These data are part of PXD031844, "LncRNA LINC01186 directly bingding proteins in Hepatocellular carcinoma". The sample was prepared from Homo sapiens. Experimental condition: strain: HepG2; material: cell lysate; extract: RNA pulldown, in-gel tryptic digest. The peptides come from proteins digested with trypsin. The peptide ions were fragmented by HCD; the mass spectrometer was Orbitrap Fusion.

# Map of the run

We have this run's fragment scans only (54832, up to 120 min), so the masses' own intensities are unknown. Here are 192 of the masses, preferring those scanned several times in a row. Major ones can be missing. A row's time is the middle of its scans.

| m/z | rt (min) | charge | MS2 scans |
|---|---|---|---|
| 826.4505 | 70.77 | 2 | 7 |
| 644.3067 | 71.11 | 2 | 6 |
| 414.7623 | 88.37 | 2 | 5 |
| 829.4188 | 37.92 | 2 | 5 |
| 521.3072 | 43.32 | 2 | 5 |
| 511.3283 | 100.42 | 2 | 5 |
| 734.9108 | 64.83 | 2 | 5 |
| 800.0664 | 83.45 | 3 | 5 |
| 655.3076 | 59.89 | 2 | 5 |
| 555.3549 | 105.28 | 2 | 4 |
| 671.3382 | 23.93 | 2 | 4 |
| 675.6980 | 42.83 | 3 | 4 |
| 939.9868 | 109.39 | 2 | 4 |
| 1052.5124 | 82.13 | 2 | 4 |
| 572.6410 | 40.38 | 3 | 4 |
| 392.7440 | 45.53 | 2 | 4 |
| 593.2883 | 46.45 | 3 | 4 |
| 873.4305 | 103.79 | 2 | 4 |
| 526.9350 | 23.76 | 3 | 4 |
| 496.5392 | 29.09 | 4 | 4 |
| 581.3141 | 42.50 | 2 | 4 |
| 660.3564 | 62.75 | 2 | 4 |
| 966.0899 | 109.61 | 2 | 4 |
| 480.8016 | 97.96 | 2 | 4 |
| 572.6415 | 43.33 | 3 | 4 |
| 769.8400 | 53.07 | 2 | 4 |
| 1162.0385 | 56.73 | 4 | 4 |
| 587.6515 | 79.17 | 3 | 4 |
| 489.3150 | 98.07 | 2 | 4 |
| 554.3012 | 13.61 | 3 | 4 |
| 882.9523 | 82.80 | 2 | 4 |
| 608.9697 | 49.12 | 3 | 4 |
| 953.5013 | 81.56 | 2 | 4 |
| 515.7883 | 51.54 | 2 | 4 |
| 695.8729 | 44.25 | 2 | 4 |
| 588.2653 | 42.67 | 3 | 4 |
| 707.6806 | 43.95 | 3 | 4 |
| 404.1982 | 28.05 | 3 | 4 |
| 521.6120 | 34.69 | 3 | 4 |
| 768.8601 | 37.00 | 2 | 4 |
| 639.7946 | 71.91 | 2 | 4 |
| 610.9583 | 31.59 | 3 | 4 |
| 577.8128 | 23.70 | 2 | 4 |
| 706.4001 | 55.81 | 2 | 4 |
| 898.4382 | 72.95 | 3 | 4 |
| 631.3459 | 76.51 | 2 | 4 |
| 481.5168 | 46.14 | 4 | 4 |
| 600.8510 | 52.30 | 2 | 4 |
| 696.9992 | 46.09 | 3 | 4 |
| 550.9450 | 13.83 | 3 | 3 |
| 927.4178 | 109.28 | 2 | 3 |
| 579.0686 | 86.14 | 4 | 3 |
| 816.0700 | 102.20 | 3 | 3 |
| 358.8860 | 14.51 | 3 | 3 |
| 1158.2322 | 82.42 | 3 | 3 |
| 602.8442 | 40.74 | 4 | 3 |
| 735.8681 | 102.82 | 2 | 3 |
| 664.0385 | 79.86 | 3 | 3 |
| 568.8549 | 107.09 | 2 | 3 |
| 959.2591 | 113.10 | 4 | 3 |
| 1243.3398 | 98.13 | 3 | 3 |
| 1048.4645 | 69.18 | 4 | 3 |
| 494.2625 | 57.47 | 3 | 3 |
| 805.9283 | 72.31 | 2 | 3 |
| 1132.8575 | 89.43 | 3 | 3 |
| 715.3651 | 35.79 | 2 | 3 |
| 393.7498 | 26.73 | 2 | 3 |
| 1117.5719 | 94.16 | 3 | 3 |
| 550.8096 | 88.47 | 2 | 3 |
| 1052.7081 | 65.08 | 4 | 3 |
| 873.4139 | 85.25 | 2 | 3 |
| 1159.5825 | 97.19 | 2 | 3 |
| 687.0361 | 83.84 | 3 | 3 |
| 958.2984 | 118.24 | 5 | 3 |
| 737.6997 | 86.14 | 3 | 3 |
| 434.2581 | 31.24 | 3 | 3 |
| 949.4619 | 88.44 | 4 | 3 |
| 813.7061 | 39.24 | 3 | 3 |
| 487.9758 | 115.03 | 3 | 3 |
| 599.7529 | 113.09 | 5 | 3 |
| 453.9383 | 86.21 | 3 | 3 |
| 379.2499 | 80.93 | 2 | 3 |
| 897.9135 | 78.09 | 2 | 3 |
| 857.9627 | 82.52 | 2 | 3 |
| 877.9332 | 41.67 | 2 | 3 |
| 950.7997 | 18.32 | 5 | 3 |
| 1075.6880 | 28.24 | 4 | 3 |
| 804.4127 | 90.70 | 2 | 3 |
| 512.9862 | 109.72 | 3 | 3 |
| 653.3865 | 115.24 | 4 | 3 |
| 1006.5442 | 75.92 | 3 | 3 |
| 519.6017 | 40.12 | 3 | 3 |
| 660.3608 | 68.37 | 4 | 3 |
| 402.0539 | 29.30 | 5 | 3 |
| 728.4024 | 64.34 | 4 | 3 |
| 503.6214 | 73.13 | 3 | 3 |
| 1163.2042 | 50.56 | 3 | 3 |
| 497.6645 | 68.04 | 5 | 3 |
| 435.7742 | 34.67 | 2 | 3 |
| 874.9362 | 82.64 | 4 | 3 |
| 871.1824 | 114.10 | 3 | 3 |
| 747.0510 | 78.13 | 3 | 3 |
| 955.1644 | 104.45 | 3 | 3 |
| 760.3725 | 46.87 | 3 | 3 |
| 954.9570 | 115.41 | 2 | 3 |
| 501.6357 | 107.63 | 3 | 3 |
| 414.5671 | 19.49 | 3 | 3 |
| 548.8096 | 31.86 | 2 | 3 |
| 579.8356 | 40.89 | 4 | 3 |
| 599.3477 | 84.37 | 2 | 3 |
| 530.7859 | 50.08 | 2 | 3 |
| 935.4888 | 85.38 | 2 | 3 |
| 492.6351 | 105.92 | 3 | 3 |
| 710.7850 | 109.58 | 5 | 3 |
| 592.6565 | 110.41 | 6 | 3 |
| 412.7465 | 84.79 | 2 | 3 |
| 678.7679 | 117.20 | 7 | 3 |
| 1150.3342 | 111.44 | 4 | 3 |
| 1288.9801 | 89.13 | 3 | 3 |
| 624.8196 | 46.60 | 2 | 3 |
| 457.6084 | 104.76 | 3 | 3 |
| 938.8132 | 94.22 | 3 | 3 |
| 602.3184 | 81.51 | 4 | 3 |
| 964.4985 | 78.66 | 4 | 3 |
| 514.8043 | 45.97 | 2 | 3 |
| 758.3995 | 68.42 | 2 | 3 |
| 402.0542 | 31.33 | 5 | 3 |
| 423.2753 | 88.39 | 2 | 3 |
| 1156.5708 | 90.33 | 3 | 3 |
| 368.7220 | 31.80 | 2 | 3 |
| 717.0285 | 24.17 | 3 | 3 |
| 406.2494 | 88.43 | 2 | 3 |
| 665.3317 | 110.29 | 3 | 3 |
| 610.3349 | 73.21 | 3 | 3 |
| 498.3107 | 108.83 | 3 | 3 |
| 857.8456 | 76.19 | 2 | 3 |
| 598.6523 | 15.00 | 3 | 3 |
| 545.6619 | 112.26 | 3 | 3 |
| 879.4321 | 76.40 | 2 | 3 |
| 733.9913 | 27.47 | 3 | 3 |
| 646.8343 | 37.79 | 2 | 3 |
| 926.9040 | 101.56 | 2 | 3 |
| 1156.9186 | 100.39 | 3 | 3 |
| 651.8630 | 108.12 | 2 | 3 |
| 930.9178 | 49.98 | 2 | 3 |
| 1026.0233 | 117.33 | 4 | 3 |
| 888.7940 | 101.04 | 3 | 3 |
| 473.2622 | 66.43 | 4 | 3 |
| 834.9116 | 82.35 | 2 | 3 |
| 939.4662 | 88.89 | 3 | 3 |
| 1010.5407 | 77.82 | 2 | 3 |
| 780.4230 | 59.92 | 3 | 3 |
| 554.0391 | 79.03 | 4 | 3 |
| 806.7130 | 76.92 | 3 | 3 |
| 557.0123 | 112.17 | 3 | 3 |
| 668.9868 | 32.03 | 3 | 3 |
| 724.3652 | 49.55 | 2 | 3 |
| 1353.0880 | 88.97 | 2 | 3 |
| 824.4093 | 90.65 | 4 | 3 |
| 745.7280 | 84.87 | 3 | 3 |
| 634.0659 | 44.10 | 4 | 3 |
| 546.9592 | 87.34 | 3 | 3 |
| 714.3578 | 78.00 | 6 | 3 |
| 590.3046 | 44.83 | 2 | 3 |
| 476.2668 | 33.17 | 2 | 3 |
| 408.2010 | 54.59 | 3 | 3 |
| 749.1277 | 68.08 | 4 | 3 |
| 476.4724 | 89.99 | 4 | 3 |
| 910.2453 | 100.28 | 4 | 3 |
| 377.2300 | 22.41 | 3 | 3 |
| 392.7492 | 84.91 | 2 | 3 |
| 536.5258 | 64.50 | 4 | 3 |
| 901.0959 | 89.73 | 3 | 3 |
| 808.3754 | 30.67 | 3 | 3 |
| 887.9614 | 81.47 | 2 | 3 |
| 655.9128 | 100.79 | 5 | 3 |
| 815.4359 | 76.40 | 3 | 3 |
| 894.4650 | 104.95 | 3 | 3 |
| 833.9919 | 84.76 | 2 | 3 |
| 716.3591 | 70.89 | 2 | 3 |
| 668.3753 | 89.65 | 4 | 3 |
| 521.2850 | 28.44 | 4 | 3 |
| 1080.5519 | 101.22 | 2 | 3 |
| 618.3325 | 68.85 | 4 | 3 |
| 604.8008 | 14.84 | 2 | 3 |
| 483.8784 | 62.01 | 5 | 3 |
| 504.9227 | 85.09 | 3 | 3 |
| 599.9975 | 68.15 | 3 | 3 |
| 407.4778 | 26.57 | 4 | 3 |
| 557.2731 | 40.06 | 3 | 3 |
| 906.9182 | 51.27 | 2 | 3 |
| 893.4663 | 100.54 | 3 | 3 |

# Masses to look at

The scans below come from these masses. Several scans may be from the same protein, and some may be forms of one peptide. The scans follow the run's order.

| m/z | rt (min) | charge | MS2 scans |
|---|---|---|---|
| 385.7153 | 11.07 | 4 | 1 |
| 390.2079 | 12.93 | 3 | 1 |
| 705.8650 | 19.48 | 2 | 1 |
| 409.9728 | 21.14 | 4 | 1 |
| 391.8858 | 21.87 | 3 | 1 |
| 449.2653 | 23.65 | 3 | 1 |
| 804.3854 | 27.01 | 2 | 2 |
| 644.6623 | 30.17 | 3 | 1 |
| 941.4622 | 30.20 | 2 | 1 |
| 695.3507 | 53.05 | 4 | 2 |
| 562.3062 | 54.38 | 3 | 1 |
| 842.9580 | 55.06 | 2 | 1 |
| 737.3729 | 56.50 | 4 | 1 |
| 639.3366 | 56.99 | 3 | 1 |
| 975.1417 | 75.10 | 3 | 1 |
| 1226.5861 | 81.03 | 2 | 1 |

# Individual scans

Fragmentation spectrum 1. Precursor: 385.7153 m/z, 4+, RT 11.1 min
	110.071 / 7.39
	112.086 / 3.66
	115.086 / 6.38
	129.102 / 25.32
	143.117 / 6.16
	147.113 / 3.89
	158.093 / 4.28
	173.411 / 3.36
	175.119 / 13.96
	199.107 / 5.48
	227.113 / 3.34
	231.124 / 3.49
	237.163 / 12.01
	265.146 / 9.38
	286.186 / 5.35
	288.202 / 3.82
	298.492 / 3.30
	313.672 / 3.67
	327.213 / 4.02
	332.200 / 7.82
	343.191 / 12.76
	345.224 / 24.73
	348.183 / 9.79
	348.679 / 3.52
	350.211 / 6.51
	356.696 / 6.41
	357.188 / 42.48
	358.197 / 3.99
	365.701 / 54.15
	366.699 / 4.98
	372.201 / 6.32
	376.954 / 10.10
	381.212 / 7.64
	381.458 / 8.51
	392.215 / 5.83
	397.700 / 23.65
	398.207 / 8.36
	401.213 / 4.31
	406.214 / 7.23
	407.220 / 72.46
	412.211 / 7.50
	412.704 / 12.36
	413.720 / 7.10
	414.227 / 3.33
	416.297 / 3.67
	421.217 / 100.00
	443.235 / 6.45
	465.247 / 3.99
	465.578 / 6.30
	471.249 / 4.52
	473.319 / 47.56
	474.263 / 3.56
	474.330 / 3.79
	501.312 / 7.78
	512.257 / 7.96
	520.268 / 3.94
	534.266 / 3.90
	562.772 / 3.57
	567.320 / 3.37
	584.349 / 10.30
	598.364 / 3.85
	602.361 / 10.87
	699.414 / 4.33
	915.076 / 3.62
First choice: SRERPSQPEGLRK
Assignment confidence: 0.99
Competing matches: none in contention
Source protein: Eukaryotic translation initiation factor 4 gamma 1 (EIF4G1, Q04637)
Assigned peaks:
147.113	y1
416.297	y3
473.319	y4
237.163	y4²⁺
602.361	y5
699.414	y6
350.211	y6²⁺
265.146	b4²⁺
313.672	b5²⁺
357.188	b6²⁺
421.217	b7²⁺
534.266	b9²⁺
562.772	b10²⁺
465.247	b12³⁺
129.102	y1-H2O
286.186	y2-NH3
584.349	y5-H2O
227.113	b2-NH3
512.257	b4-NH3
348.183	b6-H2O²⁺
348.679	b6-NH3²⁺
412.211	b7-H2O²⁺
412.704	b7-NH3²⁺
381.212	parent-H2O⁴⁺
381.458	parent-NH3⁴⁺
327.213	internal GLR
112.086	imm. R-NH3
465.578	b12³⁺ isotope

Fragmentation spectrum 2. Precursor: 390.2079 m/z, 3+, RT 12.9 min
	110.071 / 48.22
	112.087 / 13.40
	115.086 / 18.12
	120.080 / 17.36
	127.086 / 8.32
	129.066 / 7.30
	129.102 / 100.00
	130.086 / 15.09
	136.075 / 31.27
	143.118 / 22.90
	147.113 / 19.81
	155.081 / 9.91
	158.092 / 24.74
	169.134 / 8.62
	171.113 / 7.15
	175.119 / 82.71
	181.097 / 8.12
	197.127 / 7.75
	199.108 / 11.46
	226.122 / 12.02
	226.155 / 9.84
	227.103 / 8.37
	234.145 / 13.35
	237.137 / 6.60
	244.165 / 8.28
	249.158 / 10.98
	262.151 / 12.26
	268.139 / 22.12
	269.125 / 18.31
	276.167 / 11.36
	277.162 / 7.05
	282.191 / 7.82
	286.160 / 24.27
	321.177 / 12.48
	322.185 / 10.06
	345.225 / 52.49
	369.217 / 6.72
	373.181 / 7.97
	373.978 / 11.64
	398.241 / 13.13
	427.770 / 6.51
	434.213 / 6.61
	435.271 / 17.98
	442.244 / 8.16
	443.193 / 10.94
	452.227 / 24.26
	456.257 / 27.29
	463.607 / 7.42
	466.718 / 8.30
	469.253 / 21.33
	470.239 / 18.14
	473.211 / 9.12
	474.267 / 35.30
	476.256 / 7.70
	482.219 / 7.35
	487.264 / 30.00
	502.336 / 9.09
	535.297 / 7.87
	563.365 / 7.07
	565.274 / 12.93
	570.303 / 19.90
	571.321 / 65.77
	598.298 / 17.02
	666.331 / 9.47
First choice: ERPSQPEGLR
Assignment confidence: 0.99
Competing matches: none in contention
Source protein: Eukaryotic translation initiation factor 4 gamma 1 (EIF4G1, Q04637)
Assigned peaks:
175.119	y1
345.225	y3
474.267	y4
571.321	y5
286.160	y5²⁺
442.244	y8²⁺
470.239	b4
598.298	b5
158.092	y1-NH3
456.257	y4-H2O
277.162	y5-H2O²⁺
268.139	b2-H2O
269.125	b2-NH3
452.227	b4-H2O
570.303	a5
469.253	internal RPSQ
112.087	imm. R-NH3

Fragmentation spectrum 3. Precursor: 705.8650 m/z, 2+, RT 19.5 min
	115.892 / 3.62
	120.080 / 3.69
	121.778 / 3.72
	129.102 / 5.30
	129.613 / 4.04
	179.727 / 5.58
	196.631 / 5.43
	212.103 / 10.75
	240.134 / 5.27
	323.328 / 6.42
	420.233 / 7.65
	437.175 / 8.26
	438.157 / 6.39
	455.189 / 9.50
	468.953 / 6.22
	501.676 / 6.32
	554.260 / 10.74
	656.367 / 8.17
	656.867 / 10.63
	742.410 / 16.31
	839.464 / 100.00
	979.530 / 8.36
First choice: NPSSSVPPPSAGSVK
Assignment confidence: 0.60
Competing matches: none of these (confidence 0.40)
Source protein: LIM domain only protein 7 (LMO7, Q8WWI1), if the peptide is right
Assigned peaks:
742.410	y8
839.464	y9
420.233	y9²⁺
212.103	b2
129.102	y1-H2O
455.189	b5-H2O
554.260	b6-H2O

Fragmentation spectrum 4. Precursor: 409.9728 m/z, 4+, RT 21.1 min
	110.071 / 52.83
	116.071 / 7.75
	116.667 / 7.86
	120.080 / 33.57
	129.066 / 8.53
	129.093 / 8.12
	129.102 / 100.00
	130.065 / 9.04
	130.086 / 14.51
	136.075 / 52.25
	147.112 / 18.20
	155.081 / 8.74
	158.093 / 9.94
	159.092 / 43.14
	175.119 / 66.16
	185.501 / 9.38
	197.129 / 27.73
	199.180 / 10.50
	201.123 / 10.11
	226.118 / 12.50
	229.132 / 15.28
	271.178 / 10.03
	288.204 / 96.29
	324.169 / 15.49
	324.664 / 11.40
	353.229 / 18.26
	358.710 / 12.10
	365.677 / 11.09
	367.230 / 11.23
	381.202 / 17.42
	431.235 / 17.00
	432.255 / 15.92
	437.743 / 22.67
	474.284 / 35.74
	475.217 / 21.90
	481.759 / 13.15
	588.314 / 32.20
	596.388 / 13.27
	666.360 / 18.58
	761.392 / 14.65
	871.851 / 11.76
First choice: KRTPLHNDNSWIR
Assignment confidence: 0.99
Competing matches: none in contention
Source protein: LIM domain only protein 7 (LMO7, Q8WWI1)
Assigned peaks:
175.119	y1
288.204	y2
474.284	y3
596.388	b5
367.230	b6²⁺
481.759	b8²⁺
158.093	y1-NH3
271.178	y2-NH3
229.132	y3-NH3²⁺
358.710	b6-NH3²⁺
110.071	imm. H
159.092	imm. W

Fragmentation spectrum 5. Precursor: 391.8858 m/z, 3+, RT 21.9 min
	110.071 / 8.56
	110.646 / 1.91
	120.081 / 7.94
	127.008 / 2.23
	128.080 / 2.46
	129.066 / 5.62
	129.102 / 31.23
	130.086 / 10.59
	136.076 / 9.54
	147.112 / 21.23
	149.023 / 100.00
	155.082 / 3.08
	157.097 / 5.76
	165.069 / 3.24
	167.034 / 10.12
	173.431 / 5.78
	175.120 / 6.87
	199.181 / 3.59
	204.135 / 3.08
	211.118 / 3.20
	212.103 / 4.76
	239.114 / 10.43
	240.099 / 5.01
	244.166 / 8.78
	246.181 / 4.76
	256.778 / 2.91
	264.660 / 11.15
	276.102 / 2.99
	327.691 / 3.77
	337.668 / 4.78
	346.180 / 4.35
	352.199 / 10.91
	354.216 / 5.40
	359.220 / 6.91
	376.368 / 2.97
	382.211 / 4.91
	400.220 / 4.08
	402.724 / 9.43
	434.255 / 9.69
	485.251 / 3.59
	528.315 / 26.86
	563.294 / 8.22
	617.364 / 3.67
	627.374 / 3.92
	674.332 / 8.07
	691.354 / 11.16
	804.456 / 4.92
First choice: QQILQEMRK
Assignment confidence: 0.99
Competing matches: none in contention
Source protein: LIM domain only protein 7 (LMO7, Q8WWI1)
Assigned peaks:
147.112	y1
434.255	y3
563.294	y4
691.354	y5
346.180	y5²⁺
402.724	y6²⁺
129.102	y1-H2O
130.086	y1-NH3
674.332	y5-NH3
337.668	y5-NH3²⁺
239.114	b2-H2O
240.099	b2-NH3
352.199	b3-H2O

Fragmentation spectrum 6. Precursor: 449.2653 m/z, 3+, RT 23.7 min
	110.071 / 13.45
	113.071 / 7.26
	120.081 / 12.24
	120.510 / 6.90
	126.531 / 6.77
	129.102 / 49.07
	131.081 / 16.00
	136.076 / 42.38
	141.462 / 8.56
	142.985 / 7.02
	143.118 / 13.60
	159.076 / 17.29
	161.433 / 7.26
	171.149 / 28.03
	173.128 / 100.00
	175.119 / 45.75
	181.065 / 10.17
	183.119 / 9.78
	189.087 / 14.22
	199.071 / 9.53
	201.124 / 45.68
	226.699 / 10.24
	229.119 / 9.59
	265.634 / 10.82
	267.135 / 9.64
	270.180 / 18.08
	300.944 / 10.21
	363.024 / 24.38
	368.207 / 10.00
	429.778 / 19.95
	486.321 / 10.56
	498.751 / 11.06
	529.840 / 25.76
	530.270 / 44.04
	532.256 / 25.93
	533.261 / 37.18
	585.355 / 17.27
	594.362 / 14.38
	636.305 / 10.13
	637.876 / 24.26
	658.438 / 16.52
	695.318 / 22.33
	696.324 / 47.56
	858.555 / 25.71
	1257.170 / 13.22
First choice: ASESISLKNLKR
Assignment confidence: 0.99
Competing matches: none in contention
Source protein: LIM domain only protein 7 (LMO7, Q8WWI1)
Assigned peaks:
175.119	y1
658.438	y5
858.555	y7
429.778	y7²⁺
486.321	y8²⁺
529.840	y9²⁺
594.362	y10²⁺
637.876	y11²⁺
159.076	b2
585.355	y10-H2O²⁺
131.081	a2

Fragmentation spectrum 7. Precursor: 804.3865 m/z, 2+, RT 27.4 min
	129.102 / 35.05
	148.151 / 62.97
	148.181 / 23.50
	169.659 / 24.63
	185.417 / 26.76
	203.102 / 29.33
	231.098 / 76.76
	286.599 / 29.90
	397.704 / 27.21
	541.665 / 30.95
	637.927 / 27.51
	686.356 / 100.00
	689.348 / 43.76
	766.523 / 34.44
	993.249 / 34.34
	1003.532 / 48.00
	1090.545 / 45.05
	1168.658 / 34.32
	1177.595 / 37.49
First choice: TEEASSGFLPGDRNK
Assignment confidence: 0.90
Competing matches: none in contention
Source protein: LIM domain only protein 7 (LMO7, Q8WWI1)
Assigned peaks:
686.356	y6
1003.532	y9
1090.545	y10
1177.595	y11
689.348	y13²⁺
231.098	b2
129.102	y1-H2O
203.102	a2

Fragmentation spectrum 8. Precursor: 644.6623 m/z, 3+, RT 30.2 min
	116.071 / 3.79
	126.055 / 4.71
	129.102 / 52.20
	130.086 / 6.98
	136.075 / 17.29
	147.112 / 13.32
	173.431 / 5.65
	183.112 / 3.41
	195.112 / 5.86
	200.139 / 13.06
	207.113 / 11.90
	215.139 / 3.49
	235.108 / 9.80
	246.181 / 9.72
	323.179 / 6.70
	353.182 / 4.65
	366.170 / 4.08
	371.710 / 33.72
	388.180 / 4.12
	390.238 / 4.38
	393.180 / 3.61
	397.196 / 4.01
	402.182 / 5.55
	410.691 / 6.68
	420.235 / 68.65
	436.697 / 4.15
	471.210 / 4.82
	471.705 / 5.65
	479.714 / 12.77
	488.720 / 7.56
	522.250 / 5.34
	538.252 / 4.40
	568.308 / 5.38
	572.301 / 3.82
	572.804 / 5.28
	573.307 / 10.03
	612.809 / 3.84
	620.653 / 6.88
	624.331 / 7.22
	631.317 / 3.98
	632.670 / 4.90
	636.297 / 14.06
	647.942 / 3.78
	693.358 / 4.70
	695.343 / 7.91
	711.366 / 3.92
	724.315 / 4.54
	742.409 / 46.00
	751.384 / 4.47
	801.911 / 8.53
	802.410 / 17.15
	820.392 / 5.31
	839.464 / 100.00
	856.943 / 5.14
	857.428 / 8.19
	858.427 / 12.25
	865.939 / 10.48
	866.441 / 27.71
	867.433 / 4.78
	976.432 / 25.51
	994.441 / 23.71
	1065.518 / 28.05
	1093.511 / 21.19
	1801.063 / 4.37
First choice: AYMRNPSSSVPPPSAGSVK
Assignment confidence: 0.99
Competing matches: none in contention
Source protein: LIM domain only protein 7 (LMO7, Q8WWI1)
Assigned peaks:
147.112	y1
246.181	y2
390.238	y4
323.179	y7²⁺
742.409	y8
371.710	y8²⁺
839.464	y9
420.235	y9²⁺
235.108	b2
522.250	b4
636.297	b5
410.691	b7²⁺
994.441	b9
1093.511	b10
129.102	y1-H2O
130.086	y1-NH3
402.182	b7-NH3²⁺
976.432	b9-H2O
488.720	b9-H2O²⁺
538.252	b10-H2O²⁺
207.113	a2
1065.518	a10
195.112	internal PP
353.182	internal PPSA
136.075	imm. Y

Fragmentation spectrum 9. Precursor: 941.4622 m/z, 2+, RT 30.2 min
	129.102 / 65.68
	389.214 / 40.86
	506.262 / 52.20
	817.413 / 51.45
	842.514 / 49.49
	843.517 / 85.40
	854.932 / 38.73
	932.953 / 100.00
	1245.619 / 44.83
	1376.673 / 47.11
First choice: TFKEMLQDRESQNQK
Assignment confidence: 0.90
Competing matches: none in contention
Source protein: LIM domain only protein 7 (LMO7, Q8WWI1)
Assigned peaks:
389.214	y3
1245.619	y10
1376.673	y11
817.413	y13²⁺
506.262	b4
129.102	y1-H2O
932.953	parent-NH3²⁺

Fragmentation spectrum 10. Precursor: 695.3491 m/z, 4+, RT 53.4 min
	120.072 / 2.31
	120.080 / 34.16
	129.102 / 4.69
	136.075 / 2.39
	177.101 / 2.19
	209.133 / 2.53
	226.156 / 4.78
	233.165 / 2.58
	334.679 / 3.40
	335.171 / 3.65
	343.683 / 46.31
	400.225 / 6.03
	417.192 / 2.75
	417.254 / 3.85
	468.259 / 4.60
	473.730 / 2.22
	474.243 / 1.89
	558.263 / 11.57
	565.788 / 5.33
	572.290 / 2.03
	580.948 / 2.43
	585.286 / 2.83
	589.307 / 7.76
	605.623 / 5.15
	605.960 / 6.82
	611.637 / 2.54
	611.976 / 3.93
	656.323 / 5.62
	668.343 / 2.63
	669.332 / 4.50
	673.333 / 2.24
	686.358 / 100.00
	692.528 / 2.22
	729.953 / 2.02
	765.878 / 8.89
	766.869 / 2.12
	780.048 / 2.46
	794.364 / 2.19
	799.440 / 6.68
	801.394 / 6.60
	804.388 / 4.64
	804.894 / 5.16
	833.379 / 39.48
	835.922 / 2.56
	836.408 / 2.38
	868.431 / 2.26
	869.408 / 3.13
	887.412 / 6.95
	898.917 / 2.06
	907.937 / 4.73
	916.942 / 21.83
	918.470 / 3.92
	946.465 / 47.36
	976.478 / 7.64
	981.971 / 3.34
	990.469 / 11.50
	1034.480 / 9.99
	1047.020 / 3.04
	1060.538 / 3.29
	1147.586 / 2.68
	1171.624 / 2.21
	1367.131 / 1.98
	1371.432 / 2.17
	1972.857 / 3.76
First choice: RPVDSYDIPKTEEASSGFLPGDRNK
Assignment confidence: 0.99
Competing matches: none in contention
Source protein: LIM domain only protein 7 (LMO7, Q8WWI1)
Assigned peaks:
417.254	y3
209.133	y3²⁺
589.307	y5
686.358	y6
343.683	y6²⁺
799.440	y7
400.225	y7²⁺
804.388	y15²⁺
868.431	y16²⁺
656.323	y24⁴⁺
468.259	b4
833.379	b7
417.192	b7²⁺
946.465	b8
473.730	b8²⁺
1171.624	b10
765.878	b13²⁺
801.394	b14²⁺
916.942	b17²⁺
611.637	b17³⁺
990.469	b18²⁺
1047.020	b19²⁺
129.102	y1-H2O
572.290	y5-NH3
668.343	y6-H2O
669.332	y6-NH3
334.679	y6-H2O²⁺
335.171	y6-NH3²⁺
836.408	b15-NH3²⁺
907.937	b17-H2O²⁺
981.971	b18-NH3²⁺
918.470	a8
226.156	internal PK
585.286	internal PKTEE
120.080	imm. F
136.075	imm. Y
611.976	b17³⁺ isotope
804.894	y15²⁺ isotope

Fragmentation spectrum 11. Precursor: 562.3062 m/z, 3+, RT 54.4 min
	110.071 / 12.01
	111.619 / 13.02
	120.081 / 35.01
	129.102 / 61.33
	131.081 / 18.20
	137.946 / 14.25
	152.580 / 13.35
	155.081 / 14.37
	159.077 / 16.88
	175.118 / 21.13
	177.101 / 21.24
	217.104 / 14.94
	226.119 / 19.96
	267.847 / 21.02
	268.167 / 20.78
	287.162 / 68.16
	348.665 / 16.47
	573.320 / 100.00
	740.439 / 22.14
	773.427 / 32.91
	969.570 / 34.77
First choice: SASVNKEPVSLPGIMR
Assignment confidence: 0.90
Competing matches: none in contention
Source protein: LIM domain only protein 7 (LMO7, Q8WWI1)
Assigned peaks:
175.118	y1
573.320	y5
287.162	y5²⁺
773.427	y7
969.570	y9
159.077	b2
131.081	a2
155.081	internal PG
268.167	internal LPG

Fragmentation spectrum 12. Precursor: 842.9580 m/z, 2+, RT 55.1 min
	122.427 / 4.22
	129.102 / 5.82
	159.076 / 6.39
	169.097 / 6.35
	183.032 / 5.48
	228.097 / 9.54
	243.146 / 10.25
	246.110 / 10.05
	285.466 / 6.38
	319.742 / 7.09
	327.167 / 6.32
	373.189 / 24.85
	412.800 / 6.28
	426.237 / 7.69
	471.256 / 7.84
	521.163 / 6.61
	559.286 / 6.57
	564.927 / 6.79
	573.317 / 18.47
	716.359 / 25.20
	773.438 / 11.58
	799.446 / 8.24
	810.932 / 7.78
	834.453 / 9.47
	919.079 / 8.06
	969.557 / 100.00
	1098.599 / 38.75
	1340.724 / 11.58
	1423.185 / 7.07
Same neutral mass as scan 11, in a different charge state. Shared peaks include that scan's b2, y5, y7 and y9.
First choice: SASVNKEPVSLPGIMR
Assignment confidence: 0.99
Competing matches: none in contention
Source protein: LIM domain only protein 7 (LMO7, Q8WWI1)
Assigned peaks:
573.317	y5
773.438	y7
969.557	y9
1098.599	y10
1340.724	y12
799.446	y15²⁺
159.076	b2
246.110	b3
716.359	b7
228.097	b3-H2O
327.167	b4-H2O
834.453	parent-NH3²⁺
243.146	internal NK
471.256	internal VNKE

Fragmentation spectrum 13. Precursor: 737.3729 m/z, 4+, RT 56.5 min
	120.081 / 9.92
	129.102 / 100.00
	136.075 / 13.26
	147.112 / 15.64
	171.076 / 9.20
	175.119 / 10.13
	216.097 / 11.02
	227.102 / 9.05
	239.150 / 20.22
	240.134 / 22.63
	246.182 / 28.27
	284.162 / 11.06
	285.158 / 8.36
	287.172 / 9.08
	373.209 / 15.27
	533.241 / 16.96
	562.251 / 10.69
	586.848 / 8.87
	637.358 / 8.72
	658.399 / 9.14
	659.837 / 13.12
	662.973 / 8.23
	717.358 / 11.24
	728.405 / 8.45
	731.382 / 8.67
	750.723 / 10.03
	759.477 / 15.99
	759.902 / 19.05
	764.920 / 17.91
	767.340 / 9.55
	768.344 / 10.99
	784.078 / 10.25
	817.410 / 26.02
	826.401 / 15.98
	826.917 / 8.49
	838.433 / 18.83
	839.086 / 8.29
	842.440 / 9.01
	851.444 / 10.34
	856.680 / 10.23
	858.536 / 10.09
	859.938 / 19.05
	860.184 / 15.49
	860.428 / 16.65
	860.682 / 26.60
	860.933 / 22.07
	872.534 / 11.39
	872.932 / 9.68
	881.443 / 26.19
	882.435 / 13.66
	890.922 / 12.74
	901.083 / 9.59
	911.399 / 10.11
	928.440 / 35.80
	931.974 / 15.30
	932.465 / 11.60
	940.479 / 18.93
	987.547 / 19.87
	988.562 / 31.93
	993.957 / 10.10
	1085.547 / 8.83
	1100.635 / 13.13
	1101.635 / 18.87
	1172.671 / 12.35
First choice: QKPMNVGLSETQN(+0.98)GGMSQEAVGNIKVTK
Assignment confidence: 0.90
Competing matches: none in contention
Source protein: ATP-dependent RNA helicase DDX18 (DDX18, Q9NVP1)
Assigned peaks:
147.112	y1
759.477	y7
858.536	y8
637.358	y12²⁺
731.382	y14²⁺
759.902	y15²⁺
817.410	y16²⁺
881.443	y17²⁺
931.974	y18²⁺
129.102	y1-H2O
872.932	y17-NH3²⁺
239.150	b2-H2O
240.134	b2-NH3
120.081	b2-H2O²⁺
851.444	b8-NH3
285.158	internal GNI

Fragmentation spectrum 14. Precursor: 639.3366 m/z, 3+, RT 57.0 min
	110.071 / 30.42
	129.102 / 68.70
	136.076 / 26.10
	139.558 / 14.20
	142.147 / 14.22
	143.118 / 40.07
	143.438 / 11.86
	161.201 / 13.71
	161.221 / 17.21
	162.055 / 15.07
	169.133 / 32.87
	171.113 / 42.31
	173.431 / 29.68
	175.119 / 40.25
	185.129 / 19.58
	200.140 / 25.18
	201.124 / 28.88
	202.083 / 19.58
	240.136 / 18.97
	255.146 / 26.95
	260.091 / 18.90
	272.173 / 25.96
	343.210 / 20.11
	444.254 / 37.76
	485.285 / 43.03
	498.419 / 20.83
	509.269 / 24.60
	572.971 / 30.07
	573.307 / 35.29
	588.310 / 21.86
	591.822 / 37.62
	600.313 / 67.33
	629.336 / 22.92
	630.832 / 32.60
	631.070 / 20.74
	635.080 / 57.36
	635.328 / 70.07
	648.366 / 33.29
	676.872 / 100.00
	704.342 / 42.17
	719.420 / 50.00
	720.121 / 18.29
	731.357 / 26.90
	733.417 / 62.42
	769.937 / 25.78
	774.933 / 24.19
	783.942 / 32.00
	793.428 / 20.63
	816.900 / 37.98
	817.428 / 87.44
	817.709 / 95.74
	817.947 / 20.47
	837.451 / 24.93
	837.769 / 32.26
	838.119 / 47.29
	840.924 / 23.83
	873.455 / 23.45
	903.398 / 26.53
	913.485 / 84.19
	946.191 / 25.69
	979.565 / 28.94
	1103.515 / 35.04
First choice: VALSNISKDGNLMETAPR
Assignment confidence: 0.99
Competing matches: none in contention
Source protein: Protein cordon-bleu (COBL, O75128)
Assigned peaks:
175.119	y1
272.173	y2
343.210	y3
444.254	y4
573.307	y5
704.342	y6
817.428	y7
1103.515	y10
816.900	y15²⁺
873.455	y16²⁺
171.113	b2
255.146	y2-NH3
143.118	a2

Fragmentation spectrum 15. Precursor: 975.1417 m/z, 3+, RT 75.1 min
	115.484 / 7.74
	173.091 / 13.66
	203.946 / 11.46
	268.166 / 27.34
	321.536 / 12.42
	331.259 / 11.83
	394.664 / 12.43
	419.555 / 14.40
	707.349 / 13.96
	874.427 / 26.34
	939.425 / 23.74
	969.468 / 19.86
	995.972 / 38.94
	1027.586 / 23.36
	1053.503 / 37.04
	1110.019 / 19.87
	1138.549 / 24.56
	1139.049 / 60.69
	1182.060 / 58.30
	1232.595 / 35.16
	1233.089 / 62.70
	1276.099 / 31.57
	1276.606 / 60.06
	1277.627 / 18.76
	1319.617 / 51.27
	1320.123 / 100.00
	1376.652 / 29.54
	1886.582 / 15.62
First choice: ATLSSTSGLDLMSESGEGEISPQREVSR
Assignment confidence: 0.90
Competing matches: none in contention
Source protein: LIM domain only protein 7 (LMO7, Q8WWI1)
Assigned peaks:
939.425	y17²⁺
995.972	y18²⁺
1053.503	y19²⁺
1110.019	y20²⁺
1138.549	y21²⁺
1182.060	y22²⁺
1232.595	y23²⁺
1276.099	y24²⁺
1319.617	y25²⁺
173.091	b2
268.166	b3-H2O
969.468	parent-NH3³⁺
1139.049	y21²⁺ isotope
1233.089	y23²⁺ isotope
1276.606	y24²⁺ isotope
1320.123	y25²⁺ isotope

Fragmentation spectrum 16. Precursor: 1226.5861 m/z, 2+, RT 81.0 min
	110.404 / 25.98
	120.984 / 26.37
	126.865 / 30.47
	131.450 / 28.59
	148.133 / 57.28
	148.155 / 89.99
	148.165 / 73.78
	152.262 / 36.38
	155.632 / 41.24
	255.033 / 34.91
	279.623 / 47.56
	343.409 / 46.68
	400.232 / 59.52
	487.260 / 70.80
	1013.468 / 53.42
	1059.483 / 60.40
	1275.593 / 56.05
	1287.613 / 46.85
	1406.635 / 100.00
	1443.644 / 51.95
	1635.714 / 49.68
First choice: ATLSSTSGLDLMSESGEGEISPQR
Assignment confidence: 0.60
Competing matches: none of these (confidence 0.40)
Source protein: LIM domain only protein 7 (LMO7, Q8WWI1), if the peptide is right
Assigned peaks:
400.232	y3
487.260	y4
1275.593	y12
1406.635	y13

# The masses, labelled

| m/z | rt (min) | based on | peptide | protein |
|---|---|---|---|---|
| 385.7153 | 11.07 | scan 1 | SRERPSQPEGLRK | EIF4G1 |
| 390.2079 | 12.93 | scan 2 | ERPSQPEGLR | EIF4G1 |
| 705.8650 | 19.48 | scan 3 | NPSSSVPPPSAGSVK (uncertain) | LMO7, if the peptide is right |
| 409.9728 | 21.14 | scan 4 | KRTPLHNDNSWIR | LMO7 |
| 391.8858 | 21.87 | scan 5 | QQILQEMRK | LMO7 |
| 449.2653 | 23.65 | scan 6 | ASESISLKNLKR | LMO7 |
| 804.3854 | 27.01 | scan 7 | TEEASSGFLPGDRNK | LMO7 |
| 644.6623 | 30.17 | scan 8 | AYMRNPSSSVPPPSAGSVK | LMO7 |
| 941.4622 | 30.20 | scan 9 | TFKEMLQDRESQNQK | LMO7 |
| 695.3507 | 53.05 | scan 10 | RPVDSYDIPKTEEASSGFLPGDRNK | LMO7 |
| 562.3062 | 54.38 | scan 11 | SASVNKEPVSLPGIMR | LMO7 |
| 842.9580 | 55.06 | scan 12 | SASVNKEPVSLPGIMR | LMO7 |
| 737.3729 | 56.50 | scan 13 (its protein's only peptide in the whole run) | QKPMNVGLSETQN(+0.98)GGMSQEAVGNIKVTK | DDX18 (rests on one peptide) |
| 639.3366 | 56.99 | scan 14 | VALSNISKDGNLMETAPR | COBL |
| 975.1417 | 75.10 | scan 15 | ATLSSTSGLDLMSESGEGEISPQREVSR | LMO7 |
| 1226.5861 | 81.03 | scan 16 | ATLSSTSGLDLMSESGEGEISPQR (uncertain) | LMO7, if the peptide is right |

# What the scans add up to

- Scans 1 and 2: 2 peptides of Eukaryotic translation initiation factor 4 gamma 1 (EIF4G1, Q04637). These scans cover residues 1194-1206 of its 1599 residues.
- Scans 4, 5, 6, 7, 8, 9, 10, 11, 12 and 15: 9 peptides of LIM domain only protein 7 (LMO7, Q8WWI1). These scans cover residues 780-794, 1006-1033, 1184-1195, 1396-1420, 1468-1488, 1491-1506 and 1557-1575 of its 1683 residues. Scans 3 and 16 may belong here too.